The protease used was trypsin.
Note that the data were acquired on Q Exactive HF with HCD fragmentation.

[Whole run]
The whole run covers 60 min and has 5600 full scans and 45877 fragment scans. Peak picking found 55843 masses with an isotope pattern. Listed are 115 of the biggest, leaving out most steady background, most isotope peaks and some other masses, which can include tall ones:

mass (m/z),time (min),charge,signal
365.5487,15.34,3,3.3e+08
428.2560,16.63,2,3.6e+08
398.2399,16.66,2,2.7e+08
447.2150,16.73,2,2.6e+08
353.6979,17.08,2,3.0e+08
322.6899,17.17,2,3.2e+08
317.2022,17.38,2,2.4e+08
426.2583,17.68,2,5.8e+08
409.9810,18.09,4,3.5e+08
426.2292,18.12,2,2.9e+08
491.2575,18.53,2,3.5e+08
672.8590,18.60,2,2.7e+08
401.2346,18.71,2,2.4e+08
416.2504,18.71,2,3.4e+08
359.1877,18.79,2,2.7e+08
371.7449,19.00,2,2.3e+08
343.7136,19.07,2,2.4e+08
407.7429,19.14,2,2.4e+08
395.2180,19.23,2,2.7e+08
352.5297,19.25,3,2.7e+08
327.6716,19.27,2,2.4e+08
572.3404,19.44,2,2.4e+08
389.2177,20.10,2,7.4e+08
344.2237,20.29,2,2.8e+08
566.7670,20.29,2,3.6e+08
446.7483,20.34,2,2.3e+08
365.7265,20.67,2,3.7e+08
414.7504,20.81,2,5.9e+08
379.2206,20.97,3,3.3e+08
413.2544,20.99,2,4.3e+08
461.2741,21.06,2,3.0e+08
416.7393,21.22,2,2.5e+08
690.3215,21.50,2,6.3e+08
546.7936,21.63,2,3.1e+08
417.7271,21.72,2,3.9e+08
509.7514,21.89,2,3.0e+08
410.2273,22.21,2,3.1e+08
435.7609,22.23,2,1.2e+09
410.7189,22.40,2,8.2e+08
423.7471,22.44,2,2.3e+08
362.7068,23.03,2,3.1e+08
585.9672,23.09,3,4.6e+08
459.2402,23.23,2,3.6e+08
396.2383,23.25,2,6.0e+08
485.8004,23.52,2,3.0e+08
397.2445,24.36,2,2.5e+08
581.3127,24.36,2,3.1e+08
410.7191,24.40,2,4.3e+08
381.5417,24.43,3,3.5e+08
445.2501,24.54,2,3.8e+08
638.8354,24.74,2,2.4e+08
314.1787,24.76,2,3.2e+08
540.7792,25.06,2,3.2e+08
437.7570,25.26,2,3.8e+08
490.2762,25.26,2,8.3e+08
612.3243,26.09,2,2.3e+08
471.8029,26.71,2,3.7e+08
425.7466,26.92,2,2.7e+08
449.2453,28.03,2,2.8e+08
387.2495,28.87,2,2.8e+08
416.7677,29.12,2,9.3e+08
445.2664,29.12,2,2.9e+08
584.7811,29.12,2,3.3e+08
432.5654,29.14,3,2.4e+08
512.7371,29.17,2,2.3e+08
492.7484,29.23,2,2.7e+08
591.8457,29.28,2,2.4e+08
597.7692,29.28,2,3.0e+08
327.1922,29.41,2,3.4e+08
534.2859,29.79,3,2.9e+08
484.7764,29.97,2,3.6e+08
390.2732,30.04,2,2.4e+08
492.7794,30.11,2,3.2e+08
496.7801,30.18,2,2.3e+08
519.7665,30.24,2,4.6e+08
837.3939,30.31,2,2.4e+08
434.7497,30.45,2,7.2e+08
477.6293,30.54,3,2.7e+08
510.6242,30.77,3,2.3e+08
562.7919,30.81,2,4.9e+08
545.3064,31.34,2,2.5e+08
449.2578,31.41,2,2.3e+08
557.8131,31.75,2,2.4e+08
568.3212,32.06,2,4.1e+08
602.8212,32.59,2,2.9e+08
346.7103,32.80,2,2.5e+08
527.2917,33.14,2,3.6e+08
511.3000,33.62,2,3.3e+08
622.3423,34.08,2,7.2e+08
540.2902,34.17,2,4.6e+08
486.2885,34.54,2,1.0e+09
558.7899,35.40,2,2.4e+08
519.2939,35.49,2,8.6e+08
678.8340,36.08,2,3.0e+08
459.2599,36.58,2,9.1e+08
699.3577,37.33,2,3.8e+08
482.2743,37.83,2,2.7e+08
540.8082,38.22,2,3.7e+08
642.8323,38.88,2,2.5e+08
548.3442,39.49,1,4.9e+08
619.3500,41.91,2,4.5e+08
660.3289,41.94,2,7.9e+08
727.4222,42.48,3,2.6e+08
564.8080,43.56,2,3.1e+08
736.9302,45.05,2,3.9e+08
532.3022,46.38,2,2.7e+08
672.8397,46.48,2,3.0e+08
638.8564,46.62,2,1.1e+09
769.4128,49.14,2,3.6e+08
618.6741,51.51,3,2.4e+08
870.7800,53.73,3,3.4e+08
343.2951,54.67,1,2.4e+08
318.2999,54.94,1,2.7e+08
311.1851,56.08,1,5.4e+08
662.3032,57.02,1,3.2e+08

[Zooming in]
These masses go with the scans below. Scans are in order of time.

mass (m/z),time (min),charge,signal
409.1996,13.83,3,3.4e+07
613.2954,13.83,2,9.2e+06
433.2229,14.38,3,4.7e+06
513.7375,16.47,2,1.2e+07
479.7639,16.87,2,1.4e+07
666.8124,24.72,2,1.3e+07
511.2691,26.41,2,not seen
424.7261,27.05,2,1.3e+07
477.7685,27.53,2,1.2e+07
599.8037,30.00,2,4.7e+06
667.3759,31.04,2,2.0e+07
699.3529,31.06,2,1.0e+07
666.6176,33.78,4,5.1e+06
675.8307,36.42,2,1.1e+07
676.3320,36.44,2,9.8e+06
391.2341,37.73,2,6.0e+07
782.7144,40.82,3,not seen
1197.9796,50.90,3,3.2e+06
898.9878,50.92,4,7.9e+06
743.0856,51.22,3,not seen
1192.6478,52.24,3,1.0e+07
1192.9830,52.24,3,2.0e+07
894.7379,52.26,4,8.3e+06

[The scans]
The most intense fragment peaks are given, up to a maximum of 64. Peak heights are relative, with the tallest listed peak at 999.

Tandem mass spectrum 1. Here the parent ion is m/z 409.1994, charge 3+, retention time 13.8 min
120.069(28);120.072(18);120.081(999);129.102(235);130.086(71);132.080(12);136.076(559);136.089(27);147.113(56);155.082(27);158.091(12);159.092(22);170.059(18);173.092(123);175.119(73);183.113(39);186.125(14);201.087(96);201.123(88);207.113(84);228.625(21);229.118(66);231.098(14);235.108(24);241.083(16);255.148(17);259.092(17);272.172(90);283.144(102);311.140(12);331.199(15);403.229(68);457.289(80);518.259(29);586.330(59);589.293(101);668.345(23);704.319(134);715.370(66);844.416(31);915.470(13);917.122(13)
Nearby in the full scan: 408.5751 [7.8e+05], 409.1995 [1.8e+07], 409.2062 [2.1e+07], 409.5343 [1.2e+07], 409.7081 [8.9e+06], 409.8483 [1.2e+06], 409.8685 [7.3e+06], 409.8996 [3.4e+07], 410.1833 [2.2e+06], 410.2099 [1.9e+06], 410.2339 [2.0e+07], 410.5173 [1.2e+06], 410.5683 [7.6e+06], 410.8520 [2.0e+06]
Peak assignments:
175.119: y1+ +R
272.172: y2+ +P
457.289: y4+ +GK
586.330: y5+ +E
715.370: y6+ +E
844.416: y7+ +E
311.140: b2+ +FY
158.091: y1-NH3+
255.148: y2-NH3+
283.144: a2+
173.092: int(AE-CO)
186.125: int(GK)
201.087: int(AE)
207.113: int(YA-CO)
231.098: int(EE-CO)
235.108: int(YA)
241.083: int(EE-H2O)
259.092: int(EE)
120.081: imm F
136.076: imm Y
Plausible peptides:
1. FYAEEEGKPR, 99%

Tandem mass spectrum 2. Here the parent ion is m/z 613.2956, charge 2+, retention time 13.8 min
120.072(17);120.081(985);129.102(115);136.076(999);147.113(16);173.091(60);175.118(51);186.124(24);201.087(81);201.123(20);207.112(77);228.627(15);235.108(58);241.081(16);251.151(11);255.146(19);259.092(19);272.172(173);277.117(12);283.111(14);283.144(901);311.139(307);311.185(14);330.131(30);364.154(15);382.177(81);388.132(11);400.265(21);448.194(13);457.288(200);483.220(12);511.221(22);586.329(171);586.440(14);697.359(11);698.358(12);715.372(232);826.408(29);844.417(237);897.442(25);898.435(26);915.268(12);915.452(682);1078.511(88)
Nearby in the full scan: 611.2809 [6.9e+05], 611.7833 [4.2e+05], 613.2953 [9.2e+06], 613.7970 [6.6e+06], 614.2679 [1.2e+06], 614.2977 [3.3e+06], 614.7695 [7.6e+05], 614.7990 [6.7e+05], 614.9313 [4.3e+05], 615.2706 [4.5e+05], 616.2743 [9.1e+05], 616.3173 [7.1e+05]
The same neutral mass as scan 1, in a different charge state and at about the same time. Recurring here: scan 1's b2+, y1+, y2+, y4+, y5+, y6+ and y7+.
Peak assignments:
175.118: y1+ +R
272.172: y2+ +P
400.265: y3+ +K
457.288: y4+ +G
586.329: y5+ +E
715.372: y6+ +E
844.417: y7+ +E
915.452: y8+ +A
1078.511: y9+ +Y
311.139: b2+ +FY
382.177: b3+ +A
511.221: b4+ +E
255.146: y2-NH3+
697.359: y6-H2O+
826.408: y7-H2O+
897.442: y8-H2O+
898.435: y8-NH3+
283.144: a2+
483.220: a4+
173.091: int(AE-CO)
186.124: int(GK)
201.087: int(AE)
207.112: int(YA-CO)
235.108: int(YA)
241.081: int(EE-H2O)
259.092: int(EE)
330.131: int(AEE)
388.132: int(EEE)
120.081: imm F
136.076: imm Y
Plausible peptides:
1. FYAEEEGKPR, 99%

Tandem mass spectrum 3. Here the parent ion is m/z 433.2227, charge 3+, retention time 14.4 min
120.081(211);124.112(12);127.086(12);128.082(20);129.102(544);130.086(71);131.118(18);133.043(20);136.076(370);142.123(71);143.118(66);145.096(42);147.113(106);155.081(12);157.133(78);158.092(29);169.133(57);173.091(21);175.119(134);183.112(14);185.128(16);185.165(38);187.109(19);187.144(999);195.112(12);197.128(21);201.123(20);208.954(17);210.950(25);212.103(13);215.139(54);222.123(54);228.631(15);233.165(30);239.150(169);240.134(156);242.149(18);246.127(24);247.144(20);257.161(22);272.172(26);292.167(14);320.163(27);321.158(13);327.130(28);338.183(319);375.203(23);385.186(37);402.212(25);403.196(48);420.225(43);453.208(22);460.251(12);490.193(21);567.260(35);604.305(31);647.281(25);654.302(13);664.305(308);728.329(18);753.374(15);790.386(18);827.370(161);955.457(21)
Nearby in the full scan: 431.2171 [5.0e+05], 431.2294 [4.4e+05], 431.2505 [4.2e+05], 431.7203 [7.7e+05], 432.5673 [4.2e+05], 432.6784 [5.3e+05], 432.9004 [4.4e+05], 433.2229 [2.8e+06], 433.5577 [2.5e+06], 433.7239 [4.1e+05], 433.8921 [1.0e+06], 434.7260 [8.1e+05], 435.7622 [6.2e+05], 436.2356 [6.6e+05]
Peak assignments: no ion series assigned
Plausible peptides: not identified

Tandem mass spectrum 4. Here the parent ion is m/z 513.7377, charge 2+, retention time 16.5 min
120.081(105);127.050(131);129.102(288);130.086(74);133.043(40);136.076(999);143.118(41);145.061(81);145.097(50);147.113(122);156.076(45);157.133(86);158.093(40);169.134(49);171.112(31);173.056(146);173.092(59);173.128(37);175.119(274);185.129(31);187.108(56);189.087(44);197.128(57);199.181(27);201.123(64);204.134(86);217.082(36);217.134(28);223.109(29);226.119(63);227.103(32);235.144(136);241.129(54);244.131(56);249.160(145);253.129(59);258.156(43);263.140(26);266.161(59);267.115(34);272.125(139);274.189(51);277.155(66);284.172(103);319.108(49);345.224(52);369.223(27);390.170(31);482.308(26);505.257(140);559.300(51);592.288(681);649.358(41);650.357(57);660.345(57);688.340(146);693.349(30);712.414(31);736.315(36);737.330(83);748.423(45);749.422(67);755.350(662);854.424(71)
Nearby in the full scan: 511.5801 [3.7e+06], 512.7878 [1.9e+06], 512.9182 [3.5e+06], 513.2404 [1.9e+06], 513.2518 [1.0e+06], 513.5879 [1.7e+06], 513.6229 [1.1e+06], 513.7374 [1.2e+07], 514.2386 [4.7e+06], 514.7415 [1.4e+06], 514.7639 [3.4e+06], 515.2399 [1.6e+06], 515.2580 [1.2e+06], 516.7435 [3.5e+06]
Peak assignments:
175.119: y1+ +R
274.189: y2+ +V
345.224: y3+ +A
505.257: y4+ +C[Carbamidomethyl]
253.129: y4++
592.288: y5+ +S
755.350: y6+ +Y
854.424: y7+ +V
173.056: b2+ +GD
272.125: b3+ +V
158.093: y1-NH3+
145.061: a2+
244.131: a3+
143.118: int(AV-CO)
171.112: int(AV)
235.144: int(VY-CO)
263.140: int(VY)
319.108: int(SC[Carbamidomethyl]A)
133.043: imm C(cam)
136.076: imm Y
Plausible peptides:
1. GDVYSC[Carbamidomethyl]AVR, 99%

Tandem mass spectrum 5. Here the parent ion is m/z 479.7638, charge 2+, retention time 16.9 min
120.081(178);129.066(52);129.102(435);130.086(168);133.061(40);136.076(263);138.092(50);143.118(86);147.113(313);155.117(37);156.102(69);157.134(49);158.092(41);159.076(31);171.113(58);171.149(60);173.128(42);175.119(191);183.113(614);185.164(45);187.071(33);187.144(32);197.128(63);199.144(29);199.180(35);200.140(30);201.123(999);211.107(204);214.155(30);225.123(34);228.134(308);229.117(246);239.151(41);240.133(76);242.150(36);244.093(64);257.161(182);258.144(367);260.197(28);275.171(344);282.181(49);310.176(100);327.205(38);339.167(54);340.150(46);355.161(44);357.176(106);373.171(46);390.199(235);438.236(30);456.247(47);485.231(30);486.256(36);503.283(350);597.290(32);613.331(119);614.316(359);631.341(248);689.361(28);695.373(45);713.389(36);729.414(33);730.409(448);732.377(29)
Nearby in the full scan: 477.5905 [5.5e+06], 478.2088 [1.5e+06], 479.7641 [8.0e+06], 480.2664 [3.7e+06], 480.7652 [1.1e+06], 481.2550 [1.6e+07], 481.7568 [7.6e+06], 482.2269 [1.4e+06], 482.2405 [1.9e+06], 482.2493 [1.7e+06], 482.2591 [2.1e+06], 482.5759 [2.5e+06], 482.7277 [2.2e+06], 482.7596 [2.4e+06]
Peak assignments:
147.113: y1+ +K
275.171: y2+ +Q
390.199: y3+ +D
503.283: y4+ +L
631.341: y5+ +Q
730.409: y6+ +V
229.117: b2+ +EV
456.247: b4+ +VQ
129.102: y1-H2O+
130.086: y1-NH3+
257.161: y2-H2O+
258.144: y2-NH3+
373.171: y3-NH3+
486.256: y4-NH3+
613.331: y5-H2O+
614.316: y5-NH3+
713.389: y6-NH3+
211.107: b2-H2O+
310.176: b3-H2O+
438.236: b4-H2O+
201.123: a2+
171.149: int(VV-CO)
199.144: int(VV)
200.140: int(VQ-CO)
214.155: int(QL-CO)
228.134: int(VQ)
242.150: int(QL)
244.093: int(DQ)
327.205: int(VVQ)
357.176: int(QLD)
Plausible peptides:
1. EVVQLDQK, 98%

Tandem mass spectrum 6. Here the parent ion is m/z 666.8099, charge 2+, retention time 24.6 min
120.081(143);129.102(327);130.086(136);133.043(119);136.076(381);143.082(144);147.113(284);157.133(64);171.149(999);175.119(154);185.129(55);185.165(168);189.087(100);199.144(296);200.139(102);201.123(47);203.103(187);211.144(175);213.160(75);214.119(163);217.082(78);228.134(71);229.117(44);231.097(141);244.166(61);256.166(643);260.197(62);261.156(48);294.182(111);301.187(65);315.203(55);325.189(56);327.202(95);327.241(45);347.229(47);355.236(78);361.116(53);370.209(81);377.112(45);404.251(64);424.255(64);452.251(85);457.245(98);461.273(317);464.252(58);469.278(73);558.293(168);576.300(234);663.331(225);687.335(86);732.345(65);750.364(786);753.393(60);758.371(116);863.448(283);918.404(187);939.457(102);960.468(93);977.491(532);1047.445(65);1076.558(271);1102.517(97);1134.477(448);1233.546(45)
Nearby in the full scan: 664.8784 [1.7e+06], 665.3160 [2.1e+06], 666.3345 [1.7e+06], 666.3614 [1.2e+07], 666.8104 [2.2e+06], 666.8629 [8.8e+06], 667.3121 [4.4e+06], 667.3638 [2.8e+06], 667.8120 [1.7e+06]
Peak assignments:
147.113: y1+ +K
294.182: y2+ +F
457.245: y3+ +Y
558.293: y4+ +T
687.335: y5+ +E
758.371: y6+ +A
918.404: y7+ +C[Carbamidomethyl]
1047.445: y8+ +E
1134.477: y9+ +S
1233.546: y10+ +V
199.144: b2+ +VV
129.102: y1-H2O+
130.086: y1-NH3+
171.149: a2+
361.116: int(EC[Carbamidomethyl]A)
377.112: int(SEC[Carbamidomethyl])
120.081: imm F
133.043: imm C(cam)
136.076: imm Y
Plausible peptides:
1. VVSEC[Carbamidomethyl]AETYFK, 99%

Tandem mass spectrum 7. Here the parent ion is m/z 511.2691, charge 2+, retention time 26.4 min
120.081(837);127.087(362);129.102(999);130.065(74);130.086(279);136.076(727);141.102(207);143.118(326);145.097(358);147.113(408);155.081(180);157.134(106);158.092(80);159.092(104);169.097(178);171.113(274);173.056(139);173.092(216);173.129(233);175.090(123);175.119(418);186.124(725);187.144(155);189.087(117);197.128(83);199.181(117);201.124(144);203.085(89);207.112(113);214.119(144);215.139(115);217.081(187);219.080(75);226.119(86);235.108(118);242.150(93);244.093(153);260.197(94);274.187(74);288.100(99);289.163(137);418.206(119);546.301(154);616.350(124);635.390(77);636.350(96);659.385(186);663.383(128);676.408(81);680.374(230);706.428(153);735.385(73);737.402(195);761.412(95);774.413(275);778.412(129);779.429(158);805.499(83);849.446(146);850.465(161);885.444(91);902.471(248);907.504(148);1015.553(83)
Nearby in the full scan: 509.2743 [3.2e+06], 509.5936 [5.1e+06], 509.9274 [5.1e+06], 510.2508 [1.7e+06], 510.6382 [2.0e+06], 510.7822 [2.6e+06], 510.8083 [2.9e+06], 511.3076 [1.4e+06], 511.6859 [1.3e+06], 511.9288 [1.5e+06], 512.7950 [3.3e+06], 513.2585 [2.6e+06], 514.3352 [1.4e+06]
Peak assignments:
175.119: y1+ +R
274.187: y2+ +V
663.383: y5+ +FIE
778.412: y6+ +D
849.446: y7+ +A
173.092: b2+ +AT
158.092: y1-NH3+
155.081: b2-H2O+
226.119: b3-H2O+
145.097: a2+
120.081: imm F
Plausible peptides:
1. ATADFIEVR, 99%

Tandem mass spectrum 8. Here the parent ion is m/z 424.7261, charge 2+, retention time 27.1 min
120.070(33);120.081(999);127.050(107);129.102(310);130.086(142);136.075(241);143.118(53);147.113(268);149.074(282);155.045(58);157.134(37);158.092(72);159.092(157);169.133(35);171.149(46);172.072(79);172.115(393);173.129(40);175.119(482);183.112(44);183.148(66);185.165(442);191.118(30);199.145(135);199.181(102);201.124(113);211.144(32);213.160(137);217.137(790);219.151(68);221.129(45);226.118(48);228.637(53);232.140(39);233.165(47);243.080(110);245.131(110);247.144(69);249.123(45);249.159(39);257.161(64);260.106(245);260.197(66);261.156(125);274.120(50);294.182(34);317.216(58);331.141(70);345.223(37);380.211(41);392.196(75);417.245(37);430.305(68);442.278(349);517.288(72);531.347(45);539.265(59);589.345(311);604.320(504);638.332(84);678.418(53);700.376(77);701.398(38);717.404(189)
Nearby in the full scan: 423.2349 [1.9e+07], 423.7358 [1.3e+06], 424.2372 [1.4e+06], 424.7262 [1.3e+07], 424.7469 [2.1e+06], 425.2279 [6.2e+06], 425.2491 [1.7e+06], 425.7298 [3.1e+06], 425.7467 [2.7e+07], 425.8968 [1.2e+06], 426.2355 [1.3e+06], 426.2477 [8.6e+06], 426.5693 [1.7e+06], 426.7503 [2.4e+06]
Peak assignments:
175.119: y1+ +R
232.140: y2+ +G
345.223: y3+ +I
442.278: y4+ +P
589.345: y5+ +F
717.404: y6+ +Q
260.106: b2+ +MQ
158.092: y1-NH3+
700.376: y6-NH3+
243.080: b2-NH3+
120.081: imm F
Plausible peptides:
1. MQFPIGR, 99%

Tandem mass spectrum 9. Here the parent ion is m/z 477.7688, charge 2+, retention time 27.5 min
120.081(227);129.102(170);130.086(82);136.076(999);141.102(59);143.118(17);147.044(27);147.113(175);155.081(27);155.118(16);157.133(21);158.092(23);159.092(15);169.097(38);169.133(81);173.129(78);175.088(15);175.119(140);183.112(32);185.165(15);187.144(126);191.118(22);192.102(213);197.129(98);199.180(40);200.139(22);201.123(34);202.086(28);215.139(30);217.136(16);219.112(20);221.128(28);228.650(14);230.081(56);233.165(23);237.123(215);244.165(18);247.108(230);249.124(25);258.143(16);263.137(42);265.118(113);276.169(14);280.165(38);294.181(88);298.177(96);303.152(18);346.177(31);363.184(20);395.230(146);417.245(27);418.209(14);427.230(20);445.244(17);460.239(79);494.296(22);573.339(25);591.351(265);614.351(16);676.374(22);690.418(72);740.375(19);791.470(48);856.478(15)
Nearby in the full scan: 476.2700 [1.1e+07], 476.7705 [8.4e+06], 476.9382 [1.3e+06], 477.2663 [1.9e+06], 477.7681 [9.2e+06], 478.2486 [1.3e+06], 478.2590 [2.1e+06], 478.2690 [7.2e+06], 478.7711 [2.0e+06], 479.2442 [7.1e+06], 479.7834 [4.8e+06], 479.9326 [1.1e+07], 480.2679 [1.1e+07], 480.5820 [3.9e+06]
Peak assignments:
147.113: y1+ +K
294.181: y2+ +F
395.230: y3+ +T
494.296: y4+ +V
591.351: y5+ +P
690.418: y6+ +V
791.470: y7+ +T
265.118: b2+ +YT
129.102: y1-H2O+
130.086: y1-NH3+
276.169: y2-H2O+
573.339: y5-H2O+
247.108: b2-H2O+
346.177: b3-H2O+
237.123: a2+
169.133: int(VP-CO)
173.129: int(TV-CO)
183.112: int(TV-H2O)
197.129: int(VP)
201.123: int(TV)
221.128: int(TF-CO)
249.124: int(TF)
280.165: int(TVP-H2O)
298.177: int(TVP)
445.244: int(PVTF)
120.081: imm F
136.076: imm Y
Plausible peptides:
1. YTVPVTFK, 99%

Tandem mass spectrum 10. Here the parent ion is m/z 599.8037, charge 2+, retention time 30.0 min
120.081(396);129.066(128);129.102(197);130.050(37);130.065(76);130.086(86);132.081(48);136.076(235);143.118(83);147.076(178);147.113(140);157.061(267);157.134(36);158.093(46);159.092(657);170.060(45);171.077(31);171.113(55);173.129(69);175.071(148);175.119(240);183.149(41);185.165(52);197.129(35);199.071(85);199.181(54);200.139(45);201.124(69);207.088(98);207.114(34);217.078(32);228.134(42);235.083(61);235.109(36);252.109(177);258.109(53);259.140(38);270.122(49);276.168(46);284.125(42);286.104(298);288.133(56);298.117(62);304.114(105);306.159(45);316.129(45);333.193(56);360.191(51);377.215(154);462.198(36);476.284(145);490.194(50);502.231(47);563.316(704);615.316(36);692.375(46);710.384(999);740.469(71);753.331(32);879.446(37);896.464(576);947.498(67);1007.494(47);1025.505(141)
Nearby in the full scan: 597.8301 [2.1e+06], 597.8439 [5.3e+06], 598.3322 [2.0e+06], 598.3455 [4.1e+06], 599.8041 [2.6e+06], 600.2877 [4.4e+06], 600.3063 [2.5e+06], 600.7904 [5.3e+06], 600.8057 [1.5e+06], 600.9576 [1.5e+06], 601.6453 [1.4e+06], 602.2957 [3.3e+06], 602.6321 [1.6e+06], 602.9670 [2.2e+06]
Peak assignments:
147.113: y1+ +K
333.193: y2+ +W
947.498: y8+
252.109: b2+ +HN
753.331: b7+
129.102: y1-H2O+
130.086: y1-NH3+
235.083: b2-NH3+
284.125: int(PAD)
502.231: int(PADFA)
615.316: int(PADFAL)
120.081: imm F
159.092: imm W
Plausible peptides:
1. HNPADFALWK, 90%

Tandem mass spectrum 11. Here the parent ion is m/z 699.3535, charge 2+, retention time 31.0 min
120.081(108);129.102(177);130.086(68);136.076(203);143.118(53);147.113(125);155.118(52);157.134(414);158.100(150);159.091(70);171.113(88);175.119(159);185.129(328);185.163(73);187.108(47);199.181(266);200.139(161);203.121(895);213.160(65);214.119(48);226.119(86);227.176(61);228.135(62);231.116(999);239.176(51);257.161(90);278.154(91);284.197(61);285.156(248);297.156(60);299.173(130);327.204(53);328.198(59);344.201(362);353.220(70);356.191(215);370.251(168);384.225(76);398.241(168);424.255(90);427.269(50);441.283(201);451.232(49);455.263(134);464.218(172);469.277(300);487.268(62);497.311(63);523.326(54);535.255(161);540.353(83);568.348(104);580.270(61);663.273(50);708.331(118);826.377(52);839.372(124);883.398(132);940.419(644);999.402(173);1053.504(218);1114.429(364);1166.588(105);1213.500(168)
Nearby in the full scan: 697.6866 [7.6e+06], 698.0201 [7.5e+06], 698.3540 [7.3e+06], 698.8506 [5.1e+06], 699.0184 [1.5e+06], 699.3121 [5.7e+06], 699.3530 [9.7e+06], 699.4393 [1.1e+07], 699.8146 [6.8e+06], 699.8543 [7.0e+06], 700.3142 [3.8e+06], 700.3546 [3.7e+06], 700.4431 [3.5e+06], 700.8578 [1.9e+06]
Peak assignments:
147.113: y1+ +K
278.154: y2+ +M
464.218: y4+ +GE
535.255: y5+ +A
826.377: y8+ +GAY
883.398: y9+ +G
940.419: y10+ +G
1053.504: y11+ +I
1166.588: y12+ +L
231.116: b2+ +MV
344.201: b3+ +L
129.102: y1-H2O+
130.086: y1-NH3+
203.121: a2+
143.118: int(IG-CO)
171.113: int(IG)
199.181: int(LI-CO)
213.160: int(VL)
227.176: int(LI)
228.135: int(IGG)
284.197: int(LIG)
285.156: int(IGGG)
136.076: imm Y
Plausible peptides:
1. MVLIGGGAYAGEMK with an M+1 precursor, 99%

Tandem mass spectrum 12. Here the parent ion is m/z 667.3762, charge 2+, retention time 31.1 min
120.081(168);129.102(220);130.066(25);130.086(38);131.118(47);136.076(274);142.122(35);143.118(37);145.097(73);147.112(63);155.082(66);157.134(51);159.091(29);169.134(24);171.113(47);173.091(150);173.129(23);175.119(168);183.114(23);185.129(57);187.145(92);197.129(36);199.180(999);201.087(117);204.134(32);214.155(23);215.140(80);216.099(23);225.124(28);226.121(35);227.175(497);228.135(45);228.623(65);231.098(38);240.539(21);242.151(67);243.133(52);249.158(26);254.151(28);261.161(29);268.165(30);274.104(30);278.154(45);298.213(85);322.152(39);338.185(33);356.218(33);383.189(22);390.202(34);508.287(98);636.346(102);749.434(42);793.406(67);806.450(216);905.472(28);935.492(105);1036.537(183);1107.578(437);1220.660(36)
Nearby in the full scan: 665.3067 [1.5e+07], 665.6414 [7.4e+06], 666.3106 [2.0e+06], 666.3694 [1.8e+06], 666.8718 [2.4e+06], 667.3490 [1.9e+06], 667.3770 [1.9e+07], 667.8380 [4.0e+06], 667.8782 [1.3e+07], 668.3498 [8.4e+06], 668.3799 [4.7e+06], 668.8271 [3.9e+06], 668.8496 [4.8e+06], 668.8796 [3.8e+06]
Peak assignments:
175.119: y1+ +R
338.185: y2+ +Y
508.287: y4+ +GL
636.346: y5+ +Q
749.434: y6+ +I
806.450: y7+ +G
935.492: y8+ +E
1036.537: y9+ +T
1107.578: y10+ +A
1220.660: y11+ +I
227.175: b2+ +II
298.213: b3+ +A
199.180: a2+
143.118: int(GI-CO)
145.097: int(AT-CO)
155.082: int(AT-H2O)
157.134: int(IA-CO)
171.113: int(GI)
173.091: int(AT)
185.129: int(IA)
214.155: int(IQ-CO)
231.098: int(TE)
242.151: int(IQ)
136.076: imm Y
Plausible peptides:
1. IIATEGIQGLYR, 99%

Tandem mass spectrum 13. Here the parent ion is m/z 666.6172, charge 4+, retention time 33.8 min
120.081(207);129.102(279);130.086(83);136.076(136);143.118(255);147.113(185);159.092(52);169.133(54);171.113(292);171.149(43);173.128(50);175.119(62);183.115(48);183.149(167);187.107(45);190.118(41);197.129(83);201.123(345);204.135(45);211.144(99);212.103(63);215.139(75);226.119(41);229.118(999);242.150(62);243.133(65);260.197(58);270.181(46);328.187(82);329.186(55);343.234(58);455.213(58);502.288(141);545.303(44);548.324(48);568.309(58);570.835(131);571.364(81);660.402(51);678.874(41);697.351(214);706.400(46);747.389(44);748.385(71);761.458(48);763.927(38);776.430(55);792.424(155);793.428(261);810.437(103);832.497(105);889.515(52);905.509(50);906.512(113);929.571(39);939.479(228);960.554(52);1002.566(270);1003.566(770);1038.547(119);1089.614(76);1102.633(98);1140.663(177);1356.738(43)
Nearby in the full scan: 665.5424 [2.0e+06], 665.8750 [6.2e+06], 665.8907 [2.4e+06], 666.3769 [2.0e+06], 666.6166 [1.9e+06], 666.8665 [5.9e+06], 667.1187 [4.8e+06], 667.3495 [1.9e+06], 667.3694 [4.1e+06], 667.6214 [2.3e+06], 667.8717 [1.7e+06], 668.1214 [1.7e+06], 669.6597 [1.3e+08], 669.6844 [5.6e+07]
Peak assignments:
147.113: y1+ +K
260.197: y2+ +L
929.571: y8+
1140.663: y10+ +PN
570.835: y10++
1356.738: y12+ +TD
678.874: y12++
763.927: y14++ +AV
568.309: b5+
697.351: b6+ +E
1038.547: b9+ +VEI
129.102: y1-H2O+
130.086: y1-NH3+
226.119: b2-NH3+
Plausible peptides:
1. KNPDIEVEIVAVTDPNTEKPTLLK, 90%

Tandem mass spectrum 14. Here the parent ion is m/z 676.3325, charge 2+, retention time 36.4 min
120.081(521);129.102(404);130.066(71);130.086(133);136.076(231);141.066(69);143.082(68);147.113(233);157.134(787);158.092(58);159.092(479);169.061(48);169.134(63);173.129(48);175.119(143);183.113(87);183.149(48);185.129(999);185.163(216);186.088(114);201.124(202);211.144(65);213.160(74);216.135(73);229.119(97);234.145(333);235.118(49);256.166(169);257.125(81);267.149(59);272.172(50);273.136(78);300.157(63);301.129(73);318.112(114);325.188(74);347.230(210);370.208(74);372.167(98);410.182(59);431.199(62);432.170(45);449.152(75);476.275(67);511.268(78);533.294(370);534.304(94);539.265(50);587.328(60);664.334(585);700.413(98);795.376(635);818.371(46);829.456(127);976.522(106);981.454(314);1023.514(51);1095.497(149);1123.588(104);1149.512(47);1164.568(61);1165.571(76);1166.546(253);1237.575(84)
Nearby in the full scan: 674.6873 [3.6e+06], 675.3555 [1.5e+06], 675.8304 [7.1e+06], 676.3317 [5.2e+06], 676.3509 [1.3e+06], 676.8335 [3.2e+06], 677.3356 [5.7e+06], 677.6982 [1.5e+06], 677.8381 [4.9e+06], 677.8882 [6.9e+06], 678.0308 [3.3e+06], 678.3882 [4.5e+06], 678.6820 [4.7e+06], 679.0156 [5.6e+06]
Peak assignments:
147.113: y1+ +K
234.145: y2+ +S
347.230: y3+ +L
476.275: y4+ +E
533.294: y5+ +G
664.334: y6+ +M
795.376: y7+ +M
981.454: y8+ +W
1095.497: y9+ +N
1166.546: y10+ +A
1237.575: y11+ +A
185.129: b2+ +LA
256.166: b3+ +A
370.208: b4+ +N
818.371: b7+ +WMM
129.102: y1-H2O+
130.086: y1-NH3+
216.135: y2-H2O+
1149.512: y10-NH3+
539.265: b5-NH3+
157.134: a2+
143.082: int(AA)
158.092: int(AN-CO)
173.129: int(LS-CO)
183.113: int(LS-H2O)
186.088: int(AN)
201.124: int(LS)
257.125: int(AAN)
273.136: int(NW-CO)
300.157: int(GEL)
301.129: int(NW)
318.112: int(MGE)
372.167: int(ANW)
431.199: int(MGEL)
432.170: int(NWM)
449.152: int(MMGE)
159.092: imm W
Plausible peptides:
1. LAANWMMGELSK with an M+1 precursor, 99%

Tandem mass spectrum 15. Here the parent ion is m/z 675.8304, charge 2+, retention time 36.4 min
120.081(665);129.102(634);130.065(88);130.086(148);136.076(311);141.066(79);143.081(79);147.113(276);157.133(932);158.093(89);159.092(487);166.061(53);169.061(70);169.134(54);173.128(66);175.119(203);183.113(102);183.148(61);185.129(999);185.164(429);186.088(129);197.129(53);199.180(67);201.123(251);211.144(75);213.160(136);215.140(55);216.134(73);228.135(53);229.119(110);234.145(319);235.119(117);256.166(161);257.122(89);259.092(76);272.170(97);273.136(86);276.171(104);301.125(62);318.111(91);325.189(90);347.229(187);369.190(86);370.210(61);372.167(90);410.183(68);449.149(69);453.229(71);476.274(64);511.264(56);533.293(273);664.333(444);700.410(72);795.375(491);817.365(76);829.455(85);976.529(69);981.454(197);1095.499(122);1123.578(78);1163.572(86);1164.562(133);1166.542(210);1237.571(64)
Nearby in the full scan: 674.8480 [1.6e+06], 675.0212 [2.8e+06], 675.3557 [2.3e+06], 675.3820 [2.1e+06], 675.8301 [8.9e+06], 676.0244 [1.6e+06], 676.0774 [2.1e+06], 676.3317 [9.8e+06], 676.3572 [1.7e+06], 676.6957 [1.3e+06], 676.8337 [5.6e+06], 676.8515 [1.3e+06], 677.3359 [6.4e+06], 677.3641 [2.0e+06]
Peak assignments:
147.113: y1+ +K
234.145: y2+ +S
347.229: y3+ +L
476.274: y4+ +E
533.293: y5+ +G
664.333: y6+ +M
795.375: y7+ +M
981.454: y8+ +W
1095.499: y9+ +N
1166.542: y10+ +A
1237.571: y11+ +A
185.129: b2+ +LA
256.166: b3+ +A
370.210: b4+ +N
129.102: y1-H2O+
130.086: y1-NH3+
216.134: y2-H2O+
157.133: a2+
143.081: int(AA)
158.093: int(AN-CO)
173.128: int(LS-CO)
183.113: int(LS-H2O)
186.088: int(AN)
201.123: int(LS)
257.122: int(AAN)
318.111: int(MGE)
372.167: int(ANW)
449.149: int(MMGE)
159.092: imm W
Plausible peptides:
1. LAANWMMGELSK, 99%

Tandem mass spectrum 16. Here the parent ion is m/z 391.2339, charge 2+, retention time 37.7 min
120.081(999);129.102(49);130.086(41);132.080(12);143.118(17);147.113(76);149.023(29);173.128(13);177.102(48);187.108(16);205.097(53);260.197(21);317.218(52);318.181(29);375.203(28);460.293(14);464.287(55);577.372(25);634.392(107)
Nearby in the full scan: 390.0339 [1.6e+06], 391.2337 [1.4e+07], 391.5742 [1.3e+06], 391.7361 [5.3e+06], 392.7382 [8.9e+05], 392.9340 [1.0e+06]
Peak assignments:
147.113: y1+ +K
260.197: y2+ +L
317.218: y3+ +G
464.287: y4+ +F
577.372: y5+ +L
634.392: y6+ +G
205.097: b2+ +FG
318.181: b3+ +L
129.102: y1-H2O+
130.086: y1-NH3+
177.102: a2+
375.203: int(GLFG)
120.081: imm F
Plausible peptides:
1. FGLFGLK, 98%

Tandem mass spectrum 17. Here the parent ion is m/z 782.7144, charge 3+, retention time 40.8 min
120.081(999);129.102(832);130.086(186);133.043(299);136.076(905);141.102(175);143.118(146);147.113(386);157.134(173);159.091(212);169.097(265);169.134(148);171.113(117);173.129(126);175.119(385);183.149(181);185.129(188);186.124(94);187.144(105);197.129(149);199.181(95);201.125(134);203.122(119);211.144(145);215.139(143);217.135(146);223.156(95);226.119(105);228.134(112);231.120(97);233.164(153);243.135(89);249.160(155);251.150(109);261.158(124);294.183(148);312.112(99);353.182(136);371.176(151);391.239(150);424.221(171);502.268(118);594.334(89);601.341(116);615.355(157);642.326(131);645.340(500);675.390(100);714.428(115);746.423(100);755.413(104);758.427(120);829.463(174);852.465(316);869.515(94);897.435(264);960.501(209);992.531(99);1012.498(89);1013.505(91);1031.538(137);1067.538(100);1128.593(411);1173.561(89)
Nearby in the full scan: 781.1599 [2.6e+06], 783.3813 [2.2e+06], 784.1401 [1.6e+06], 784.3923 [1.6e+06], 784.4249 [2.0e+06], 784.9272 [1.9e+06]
Peak assignments:
147.113: y1+ +K
294.183: y2+ +F
642.326: y5+ +YNA
755.413: y6+ +L
852.465: y7+ +P
1012.498: y8+ +C[Carbamidomethyl]
211.144: b2+ +LP
615.355: b6+
714.428: b7+ +V
129.102: y1-H2O+
130.086: y1-NH3+
183.149: a2+
371.176: int(C[Carbamidomethyl]PL)
502.268: int(PSFVA)
601.341: int(PSFVAV)
120.081: imm F
133.043: imm C(cam)
136.076: imm Y
1013.505: y8+ M+1
Plausible peptides:
1. LPSFVAVQSENC[Carbamidomethyl]C[Carbamidomethyl]PLYNAFK with an M+2 precursor, 85%
2. something else, 15%

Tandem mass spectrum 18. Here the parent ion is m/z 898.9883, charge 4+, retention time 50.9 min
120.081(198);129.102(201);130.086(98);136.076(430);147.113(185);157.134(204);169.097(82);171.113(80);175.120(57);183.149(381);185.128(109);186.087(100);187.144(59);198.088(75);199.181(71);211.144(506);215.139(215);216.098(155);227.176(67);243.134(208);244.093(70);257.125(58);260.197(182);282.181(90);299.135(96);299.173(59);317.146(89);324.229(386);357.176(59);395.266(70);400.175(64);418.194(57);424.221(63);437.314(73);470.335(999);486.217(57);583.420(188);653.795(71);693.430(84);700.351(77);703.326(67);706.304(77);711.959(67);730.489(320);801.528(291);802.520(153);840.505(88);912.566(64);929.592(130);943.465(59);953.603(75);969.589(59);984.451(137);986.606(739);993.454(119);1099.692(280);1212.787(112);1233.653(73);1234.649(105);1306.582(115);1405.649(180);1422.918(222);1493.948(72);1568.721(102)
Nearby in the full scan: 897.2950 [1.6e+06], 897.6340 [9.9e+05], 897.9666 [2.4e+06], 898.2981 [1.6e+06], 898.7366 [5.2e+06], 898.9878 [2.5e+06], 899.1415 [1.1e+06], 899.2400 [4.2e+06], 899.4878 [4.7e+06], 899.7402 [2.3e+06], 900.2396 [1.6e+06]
Peak assignments:
147.113: y1+ +K
260.197: y2+ +L
187.144: y3++ +L
470.335: y4+ +P
583.420: y5+ +L
730.489: y6+ +F
801.528: y7+ +A
929.592: y8+ +Q
986.606: y9+ +G
1099.692: y10+ +L
1212.787: y11+ +L
1422.918: y13+ +PL
711.959: y13++
1493.948: y14+ +A
243.134: b2+ +LE
357.176: b3+ +N
486.217: b4+ +E
700.351: b6+ +TL
943.465: b8+ +KD
1306.582: b11+ +M[Oxidation]SE
653.795: b11++
1405.649: b12+ +V
703.326: b12++
1568.721: b13+ +Y
993.454: b17++
129.102: y1-H2O+
130.086: y1-NH3+
912.566: y8-NH3+
969.589: y9-NH3+
984.451: b17-H2O++
215.139: a2+
157.134: int(IA-CO)
169.097: int(AP)
171.113: int(LG)
183.149: int(PL-CO)
185.128: int(IA)
186.087: int(GQ)
198.088: int(TN-H2O)
199.181: int(LL-CO)
211.144: int(PL)
216.098: int(TN)
227.176: int(LL)
244.093: int(EN)
257.125: int(GQA)
282.181: int(IAP)
299.135: int(TTN-H2O)
299.173: int(LGQ)
317.146: int(TTN)
324.229: int(PLL)
395.266: int(IAPL)
418.194: int(TTNT)
437.314: int(PLLL)
120.081: imm F
136.076: imm Y
Plausible peptides:
1. LENETLKDM[Oxidation]SEVYTTNTIAPLLLGQAFLPLLK with an M+1 precursor, 99%

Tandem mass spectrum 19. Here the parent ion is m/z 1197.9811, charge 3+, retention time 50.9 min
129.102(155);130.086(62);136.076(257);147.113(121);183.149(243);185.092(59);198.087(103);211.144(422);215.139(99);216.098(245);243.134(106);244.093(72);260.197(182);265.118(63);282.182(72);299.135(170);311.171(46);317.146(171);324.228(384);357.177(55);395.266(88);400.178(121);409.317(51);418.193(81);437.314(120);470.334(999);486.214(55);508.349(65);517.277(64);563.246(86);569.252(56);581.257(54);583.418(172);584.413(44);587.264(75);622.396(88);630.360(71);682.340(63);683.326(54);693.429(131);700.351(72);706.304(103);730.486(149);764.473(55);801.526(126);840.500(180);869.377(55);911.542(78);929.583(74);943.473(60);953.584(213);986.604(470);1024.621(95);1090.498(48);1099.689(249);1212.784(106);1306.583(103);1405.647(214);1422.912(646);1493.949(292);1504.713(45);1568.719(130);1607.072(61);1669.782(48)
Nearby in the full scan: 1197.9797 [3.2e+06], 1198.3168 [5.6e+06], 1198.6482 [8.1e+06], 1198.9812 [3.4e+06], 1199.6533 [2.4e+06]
Peak assignments:
147.113: y1+ +K
260.197: y2+ +L
470.334: y4+ +PL
583.418: y5+ +L
730.486: y6+ +F
801.526: y7+ +A
929.583: y8+ +Q
986.604: y9+ +G
1099.689: y10+ +L
1422.912: y13+ +PLL
1493.949: y14+ +A
243.134: b2+ +LE
357.177: b3+ +N
587.264: b5+ +ET
700.351: b6+ +L
943.473: b8+ +KD
1306.583: b11+ +M[Oxidation]SE
1405.647: b12+ +V
1568.719: b13+ +Y
129.102: y1-H2O+
130.086: y1-NH3+
953.584: y18-NH3++
569.252: b5-H2O+
682.340: b6-H2O+
683.326: b6-NH3+
1504.713: b13-CH4SO+
215.139: a2+
183.149: int(PL-CO)
198.087: int(TN-H2O)
211.144: int(PL)
216.098: int(TN)
244.093: int(EN)
265.118: int(YT)
282.182: int(IAP)
299.135: int(TTN-H2O)
317.146: int(TTN)
324.228: int(PLL)
395.266: int(IAPL)
418.193: int(TTNT)
437.314: int(PLLL)
622.396: int(PLLLGQ)
136.076: imm Y
Plausible peptides:
1. LENETLKDM[Oxidation]SEVYTTNTIAPLLLGQAFLPLLK, 99%

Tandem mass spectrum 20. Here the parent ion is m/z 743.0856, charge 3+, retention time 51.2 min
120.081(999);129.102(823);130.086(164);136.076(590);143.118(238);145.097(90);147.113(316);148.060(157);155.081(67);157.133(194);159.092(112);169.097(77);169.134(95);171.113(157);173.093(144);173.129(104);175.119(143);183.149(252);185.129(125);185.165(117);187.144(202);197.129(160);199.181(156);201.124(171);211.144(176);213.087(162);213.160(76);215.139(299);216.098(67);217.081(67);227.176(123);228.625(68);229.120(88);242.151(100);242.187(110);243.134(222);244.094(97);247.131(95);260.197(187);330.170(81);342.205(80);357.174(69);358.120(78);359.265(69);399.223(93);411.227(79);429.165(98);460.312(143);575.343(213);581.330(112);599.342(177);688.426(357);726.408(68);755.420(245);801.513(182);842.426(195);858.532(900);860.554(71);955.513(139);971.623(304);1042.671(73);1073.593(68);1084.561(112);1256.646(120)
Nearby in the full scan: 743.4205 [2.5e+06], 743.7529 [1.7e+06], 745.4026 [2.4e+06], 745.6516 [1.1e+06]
Peak assignments:
147.113: y1+ +K
260.197: y2+ +I
359.265: y3+ +V
460.312: y4+ +T
575.343: y5+ +D
688.426: y6+ +L
801.513: y7+ +L
858.532: y8+ +G
971.623: y9+ +L
1042.671: y10+ +A
242.187: b2+ +LK
599.342: b5+ +ELD
842.426: b7+ +NE
955.513: b8+ +L
1084.561: b9+ +E
1256.646: b11+ +TA
129.102: y1-H2O+
130.086: y1-NH3+
581.330: b5-H2O+
242.151: int(ALG)
330.170: int(LDT)
342.205: int(LLD)
399.223: int(GLLD)
Plausible peptides:
1. LKELDNELETALGLLDTVIK, 99%

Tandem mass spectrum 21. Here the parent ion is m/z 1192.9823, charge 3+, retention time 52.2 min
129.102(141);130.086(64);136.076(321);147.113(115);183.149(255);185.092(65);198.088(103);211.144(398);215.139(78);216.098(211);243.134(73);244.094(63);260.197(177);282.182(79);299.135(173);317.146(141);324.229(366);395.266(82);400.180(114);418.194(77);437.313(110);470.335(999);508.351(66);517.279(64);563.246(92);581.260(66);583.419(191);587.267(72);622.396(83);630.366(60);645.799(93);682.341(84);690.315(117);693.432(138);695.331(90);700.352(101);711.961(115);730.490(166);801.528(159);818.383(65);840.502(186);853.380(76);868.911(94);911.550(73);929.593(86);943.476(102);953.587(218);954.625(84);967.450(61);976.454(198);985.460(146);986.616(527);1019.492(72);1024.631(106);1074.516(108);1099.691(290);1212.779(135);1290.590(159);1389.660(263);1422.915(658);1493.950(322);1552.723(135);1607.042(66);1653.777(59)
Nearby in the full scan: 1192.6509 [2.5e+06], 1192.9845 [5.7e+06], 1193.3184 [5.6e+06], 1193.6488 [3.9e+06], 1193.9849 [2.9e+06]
Peak assignments:
147.113: y1+ +K
260.197: y2+ +L
470.335: y4+ +PL
583.419: y5+ +L
730.490: y6+ +F
801.528: y7+ +A
929.593: y8+ +Q
986.616: y9+ +G
1099.691: y10+ +L
1212.779: y11+ +L
1422.915: y13+ +PL
711.961: y13++
1493.950: y14+ +A
1607.042: y15+ +I
243.134: b2+ +LE
587.267: b5+ +NET
700.352: b6+ +L
943.476: b8+ +KD
1074.516: b9+ +M
1290.590: b11+ +SE
645.799: b11++
1389.660: b12+ +V
695.331: b12++
1552.723: b13+ +Y
1653.777: b14+ +T
985.460: b17++ +TNT
129.102: y1-H2O+
130.086: y1-NH3+
953.587: y18-NH3++
682.341: b6-H2O+
818.383: b14-H2O++
868.911: b15-H2O++
976.454: b17-H2O++
215.139: a2+
183.149: int(PL-CO)
198.088: int(TN-H2O)
211.144: int(PL)
216.098: int(TN)
244.094: int(EN)
282.182: int(IAP)
299.135: int(TTN-H2O)
317.146: int(TTN)
324.229: int(PLL)
395.266: int(IAPL)
418.194: int(TTNT)
437.313: int(PLLL)
622.396: int(PLLLGQ)
136.076: imm Y
Plausible peptides:
1. LENETLKDMSEVYTTNTIAPLLLGQAFLPLLK with an M+1 precursor, 99%

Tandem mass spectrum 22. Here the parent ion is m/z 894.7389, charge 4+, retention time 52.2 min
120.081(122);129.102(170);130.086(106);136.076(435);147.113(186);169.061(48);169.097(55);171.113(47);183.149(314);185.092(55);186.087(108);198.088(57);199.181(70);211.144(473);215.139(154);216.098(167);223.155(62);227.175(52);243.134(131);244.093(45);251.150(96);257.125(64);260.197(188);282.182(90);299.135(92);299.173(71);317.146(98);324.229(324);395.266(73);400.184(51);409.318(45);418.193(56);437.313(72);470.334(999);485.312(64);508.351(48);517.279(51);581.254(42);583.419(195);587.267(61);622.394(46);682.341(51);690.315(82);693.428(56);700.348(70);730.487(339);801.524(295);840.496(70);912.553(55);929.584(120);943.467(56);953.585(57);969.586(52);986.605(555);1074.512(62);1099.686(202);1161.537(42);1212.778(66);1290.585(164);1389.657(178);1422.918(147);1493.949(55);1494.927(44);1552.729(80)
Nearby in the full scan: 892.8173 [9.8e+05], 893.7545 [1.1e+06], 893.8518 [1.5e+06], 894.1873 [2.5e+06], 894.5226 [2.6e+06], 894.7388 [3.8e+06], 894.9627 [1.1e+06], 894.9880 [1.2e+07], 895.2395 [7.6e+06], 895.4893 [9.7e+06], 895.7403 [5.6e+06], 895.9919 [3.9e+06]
Against scan 19, this peptide measures about 15.99 Da lighter. The peaks in common include scan 19's y5+, y6+, y7+, y8+, y9+, y10+, y13+ and y14+. Shifted by that mass: scan 19's b11+ to 1290.585, b12+ to 1389.657, b13+ to 1552.729.
Peak assignments:
147.113: y1+ +K
260.197: y2+ +L
470.334: y4+ +PL
583.419: y5+ +L
730.487: y6+ +F
801.524: y7+ +A
929.584: y8+ +Q
986.605: y9+ +G
1099.686: y10+ +L
1212.778: y11+ +L
1422.918: y13+ +PL
1493.949: y14+ +A
243.134: b2+ +LE
587.267: b5+ +NET
700.348: b6+ +L
943.467: b8+ +KD
1074.512: b9+ +M
1161.537: b10+ +S
1290.585: b11+ +E
1389.657: b12+ +V
1552.729: b13+ +Y
129.102: y1-H2O+
130.086: y1-NH3+
912.553: y8-NH3+
969.586: y9-NH3+
682.341: b6-H2O+
215.139: a2+
169.097: int(AP)
171.113: int(LG)
183.149: int(PL-CO)
186.087: int(GQ)
198.088: int(TN-H2O)
199.181: int(LL-CO)
211.144: int(PL)
216.098: int(TN)
227.175: int(LL)
244.093: int(EN)
257.125: int(GQA)
282.182: int(IAP)
299.135: int(TTN-H2O)
299.173: int(LGQ)
317.146: int(TTN)
324.229: int(PLL)
395.266: int(IAPL)
418.193: int(TTNT)
437.313: int(PLLL)
622.394: int(PLLLGQ)
120.081: imm F
136.076: imm Y
Plausible peptides:
1. LENETLKDMSEVYTTNTIAPLLLGQAFLPLLK, 99%

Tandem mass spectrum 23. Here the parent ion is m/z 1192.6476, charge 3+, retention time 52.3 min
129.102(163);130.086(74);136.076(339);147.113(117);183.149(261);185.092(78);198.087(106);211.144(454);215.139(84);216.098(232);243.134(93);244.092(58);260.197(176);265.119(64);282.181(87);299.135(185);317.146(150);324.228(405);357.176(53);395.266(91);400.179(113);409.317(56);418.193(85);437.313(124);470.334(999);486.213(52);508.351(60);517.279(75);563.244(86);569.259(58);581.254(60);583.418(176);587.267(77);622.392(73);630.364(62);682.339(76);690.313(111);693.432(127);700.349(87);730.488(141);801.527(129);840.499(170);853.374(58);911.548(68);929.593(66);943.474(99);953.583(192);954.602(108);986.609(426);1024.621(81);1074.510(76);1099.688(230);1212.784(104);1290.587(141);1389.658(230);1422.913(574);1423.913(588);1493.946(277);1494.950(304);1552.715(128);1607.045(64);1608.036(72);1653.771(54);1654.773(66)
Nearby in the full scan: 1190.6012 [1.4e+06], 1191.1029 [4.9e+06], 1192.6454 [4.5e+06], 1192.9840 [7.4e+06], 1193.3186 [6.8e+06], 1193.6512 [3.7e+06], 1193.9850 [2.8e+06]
The same neutral mass as scan 22, at another charge and at about the same time. The peaks in common include scan 22's y5+, y6+, y7+, y9+, y10+, y11+, y13+ and y14+.
Peak assignments:
147.113: y1+ +K
260.197: y2+ +L
470.334: y4+ +PL
583.418: y5+ +L
730.488: y6+ +F
801.527: y7+ +A
986.609: y9+ +GQ
1099.688: y10+ +L
1212.784: y11+ +L
1422.913: y13+ +PL
1493.946: y14+ +A
1607.045: y15+ +I
243.134: b2+ +LE
357.176: b3+ +N
587.267: b5+ +ET
700.349: b6+ +L
943.474: b8+ +KD
1074.510: b9+ +M
1290.587: b11+ +SE
1389.658: b12+ +V
1552.715: b13+ +Y
1653.771: b14+ +T
129.102: y1-H2O+
130.086: y1-NH3+
953.583: y18-NH3++
569.259: b5-H2O+
682.339: b6-H2O+
215.139: a2+
183.149: int(PL-CO)
198.087: int(TN-H2O)
211.144: int(PL)
216.098: int(TN)
244.092: int(EN)
265.119: int(YT)
282.181: int(IAP)
299.135: int(TTN-H2O)
317.146: int(TTN)
324.228: int(PLL)
395.266: int(IAPL)
418.193: int(TTNT)
437.313: int(PLLL)
622.392: int(PLLLGQ)
136.076: imm Y
1423.913: y13+ M+1
1494.950: y14+ M+1
1608.036: y15+ M+1
1654.773: b14+ M+1
Plausible peptides:
1. LENETLKDMSEVYTTNTIAPLLLGQAFLPLLK, 99%

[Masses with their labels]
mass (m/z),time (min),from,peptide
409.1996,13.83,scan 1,FYAEEEGKPR
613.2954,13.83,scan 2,FYAEEEGKPR
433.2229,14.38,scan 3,unassigned
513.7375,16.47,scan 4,GDVYSC[Carbamidomethyl]AVR
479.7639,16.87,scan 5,EVVQLDQK
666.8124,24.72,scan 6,VVSEC[Carbamidomethyl]AETYFK
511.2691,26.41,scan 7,ATADFIEVR
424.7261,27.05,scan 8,MQFPIGR
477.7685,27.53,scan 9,YTVPVTFK
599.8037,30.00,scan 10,HNPADFALWK
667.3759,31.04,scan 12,IIATEGIQGLYR
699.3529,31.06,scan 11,MVLIGGGAYAGEMK with an M+1 precursor
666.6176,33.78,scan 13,KNPDIEVEIVAVTDPNTEKPTLLK
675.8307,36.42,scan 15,LAANWMMGELSK
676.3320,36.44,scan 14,LAANWMMGELSK with an M+1 precursor
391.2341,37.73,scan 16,FGLFGLK
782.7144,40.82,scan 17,LPSFVAVQSENC[Carbamidomethyl]C[Carbamidomethyl]PLYNAFK with an M+2 precursor
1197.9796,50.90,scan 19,LENETLKDM[Oxidation]SEVYTTNTIAPLLLGQAFLPLLK
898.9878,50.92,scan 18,LENETLKDM[Oxidation]SEVYTTNTIAPLLLGQAFLPLLK with an M+1 precursor
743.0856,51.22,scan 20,LKELDNELETALGLLDTVIK
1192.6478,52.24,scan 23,LENETLKDMSEVYTTNTIAPLLLGQAFLPLLK
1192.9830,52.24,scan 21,LENETLKDMSEVYTTNTIAPLLLGQAFLPLLK with an M+1 precursor
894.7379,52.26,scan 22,LENETLKDMSEVYTTNTIAPLLLGQAFLPLLK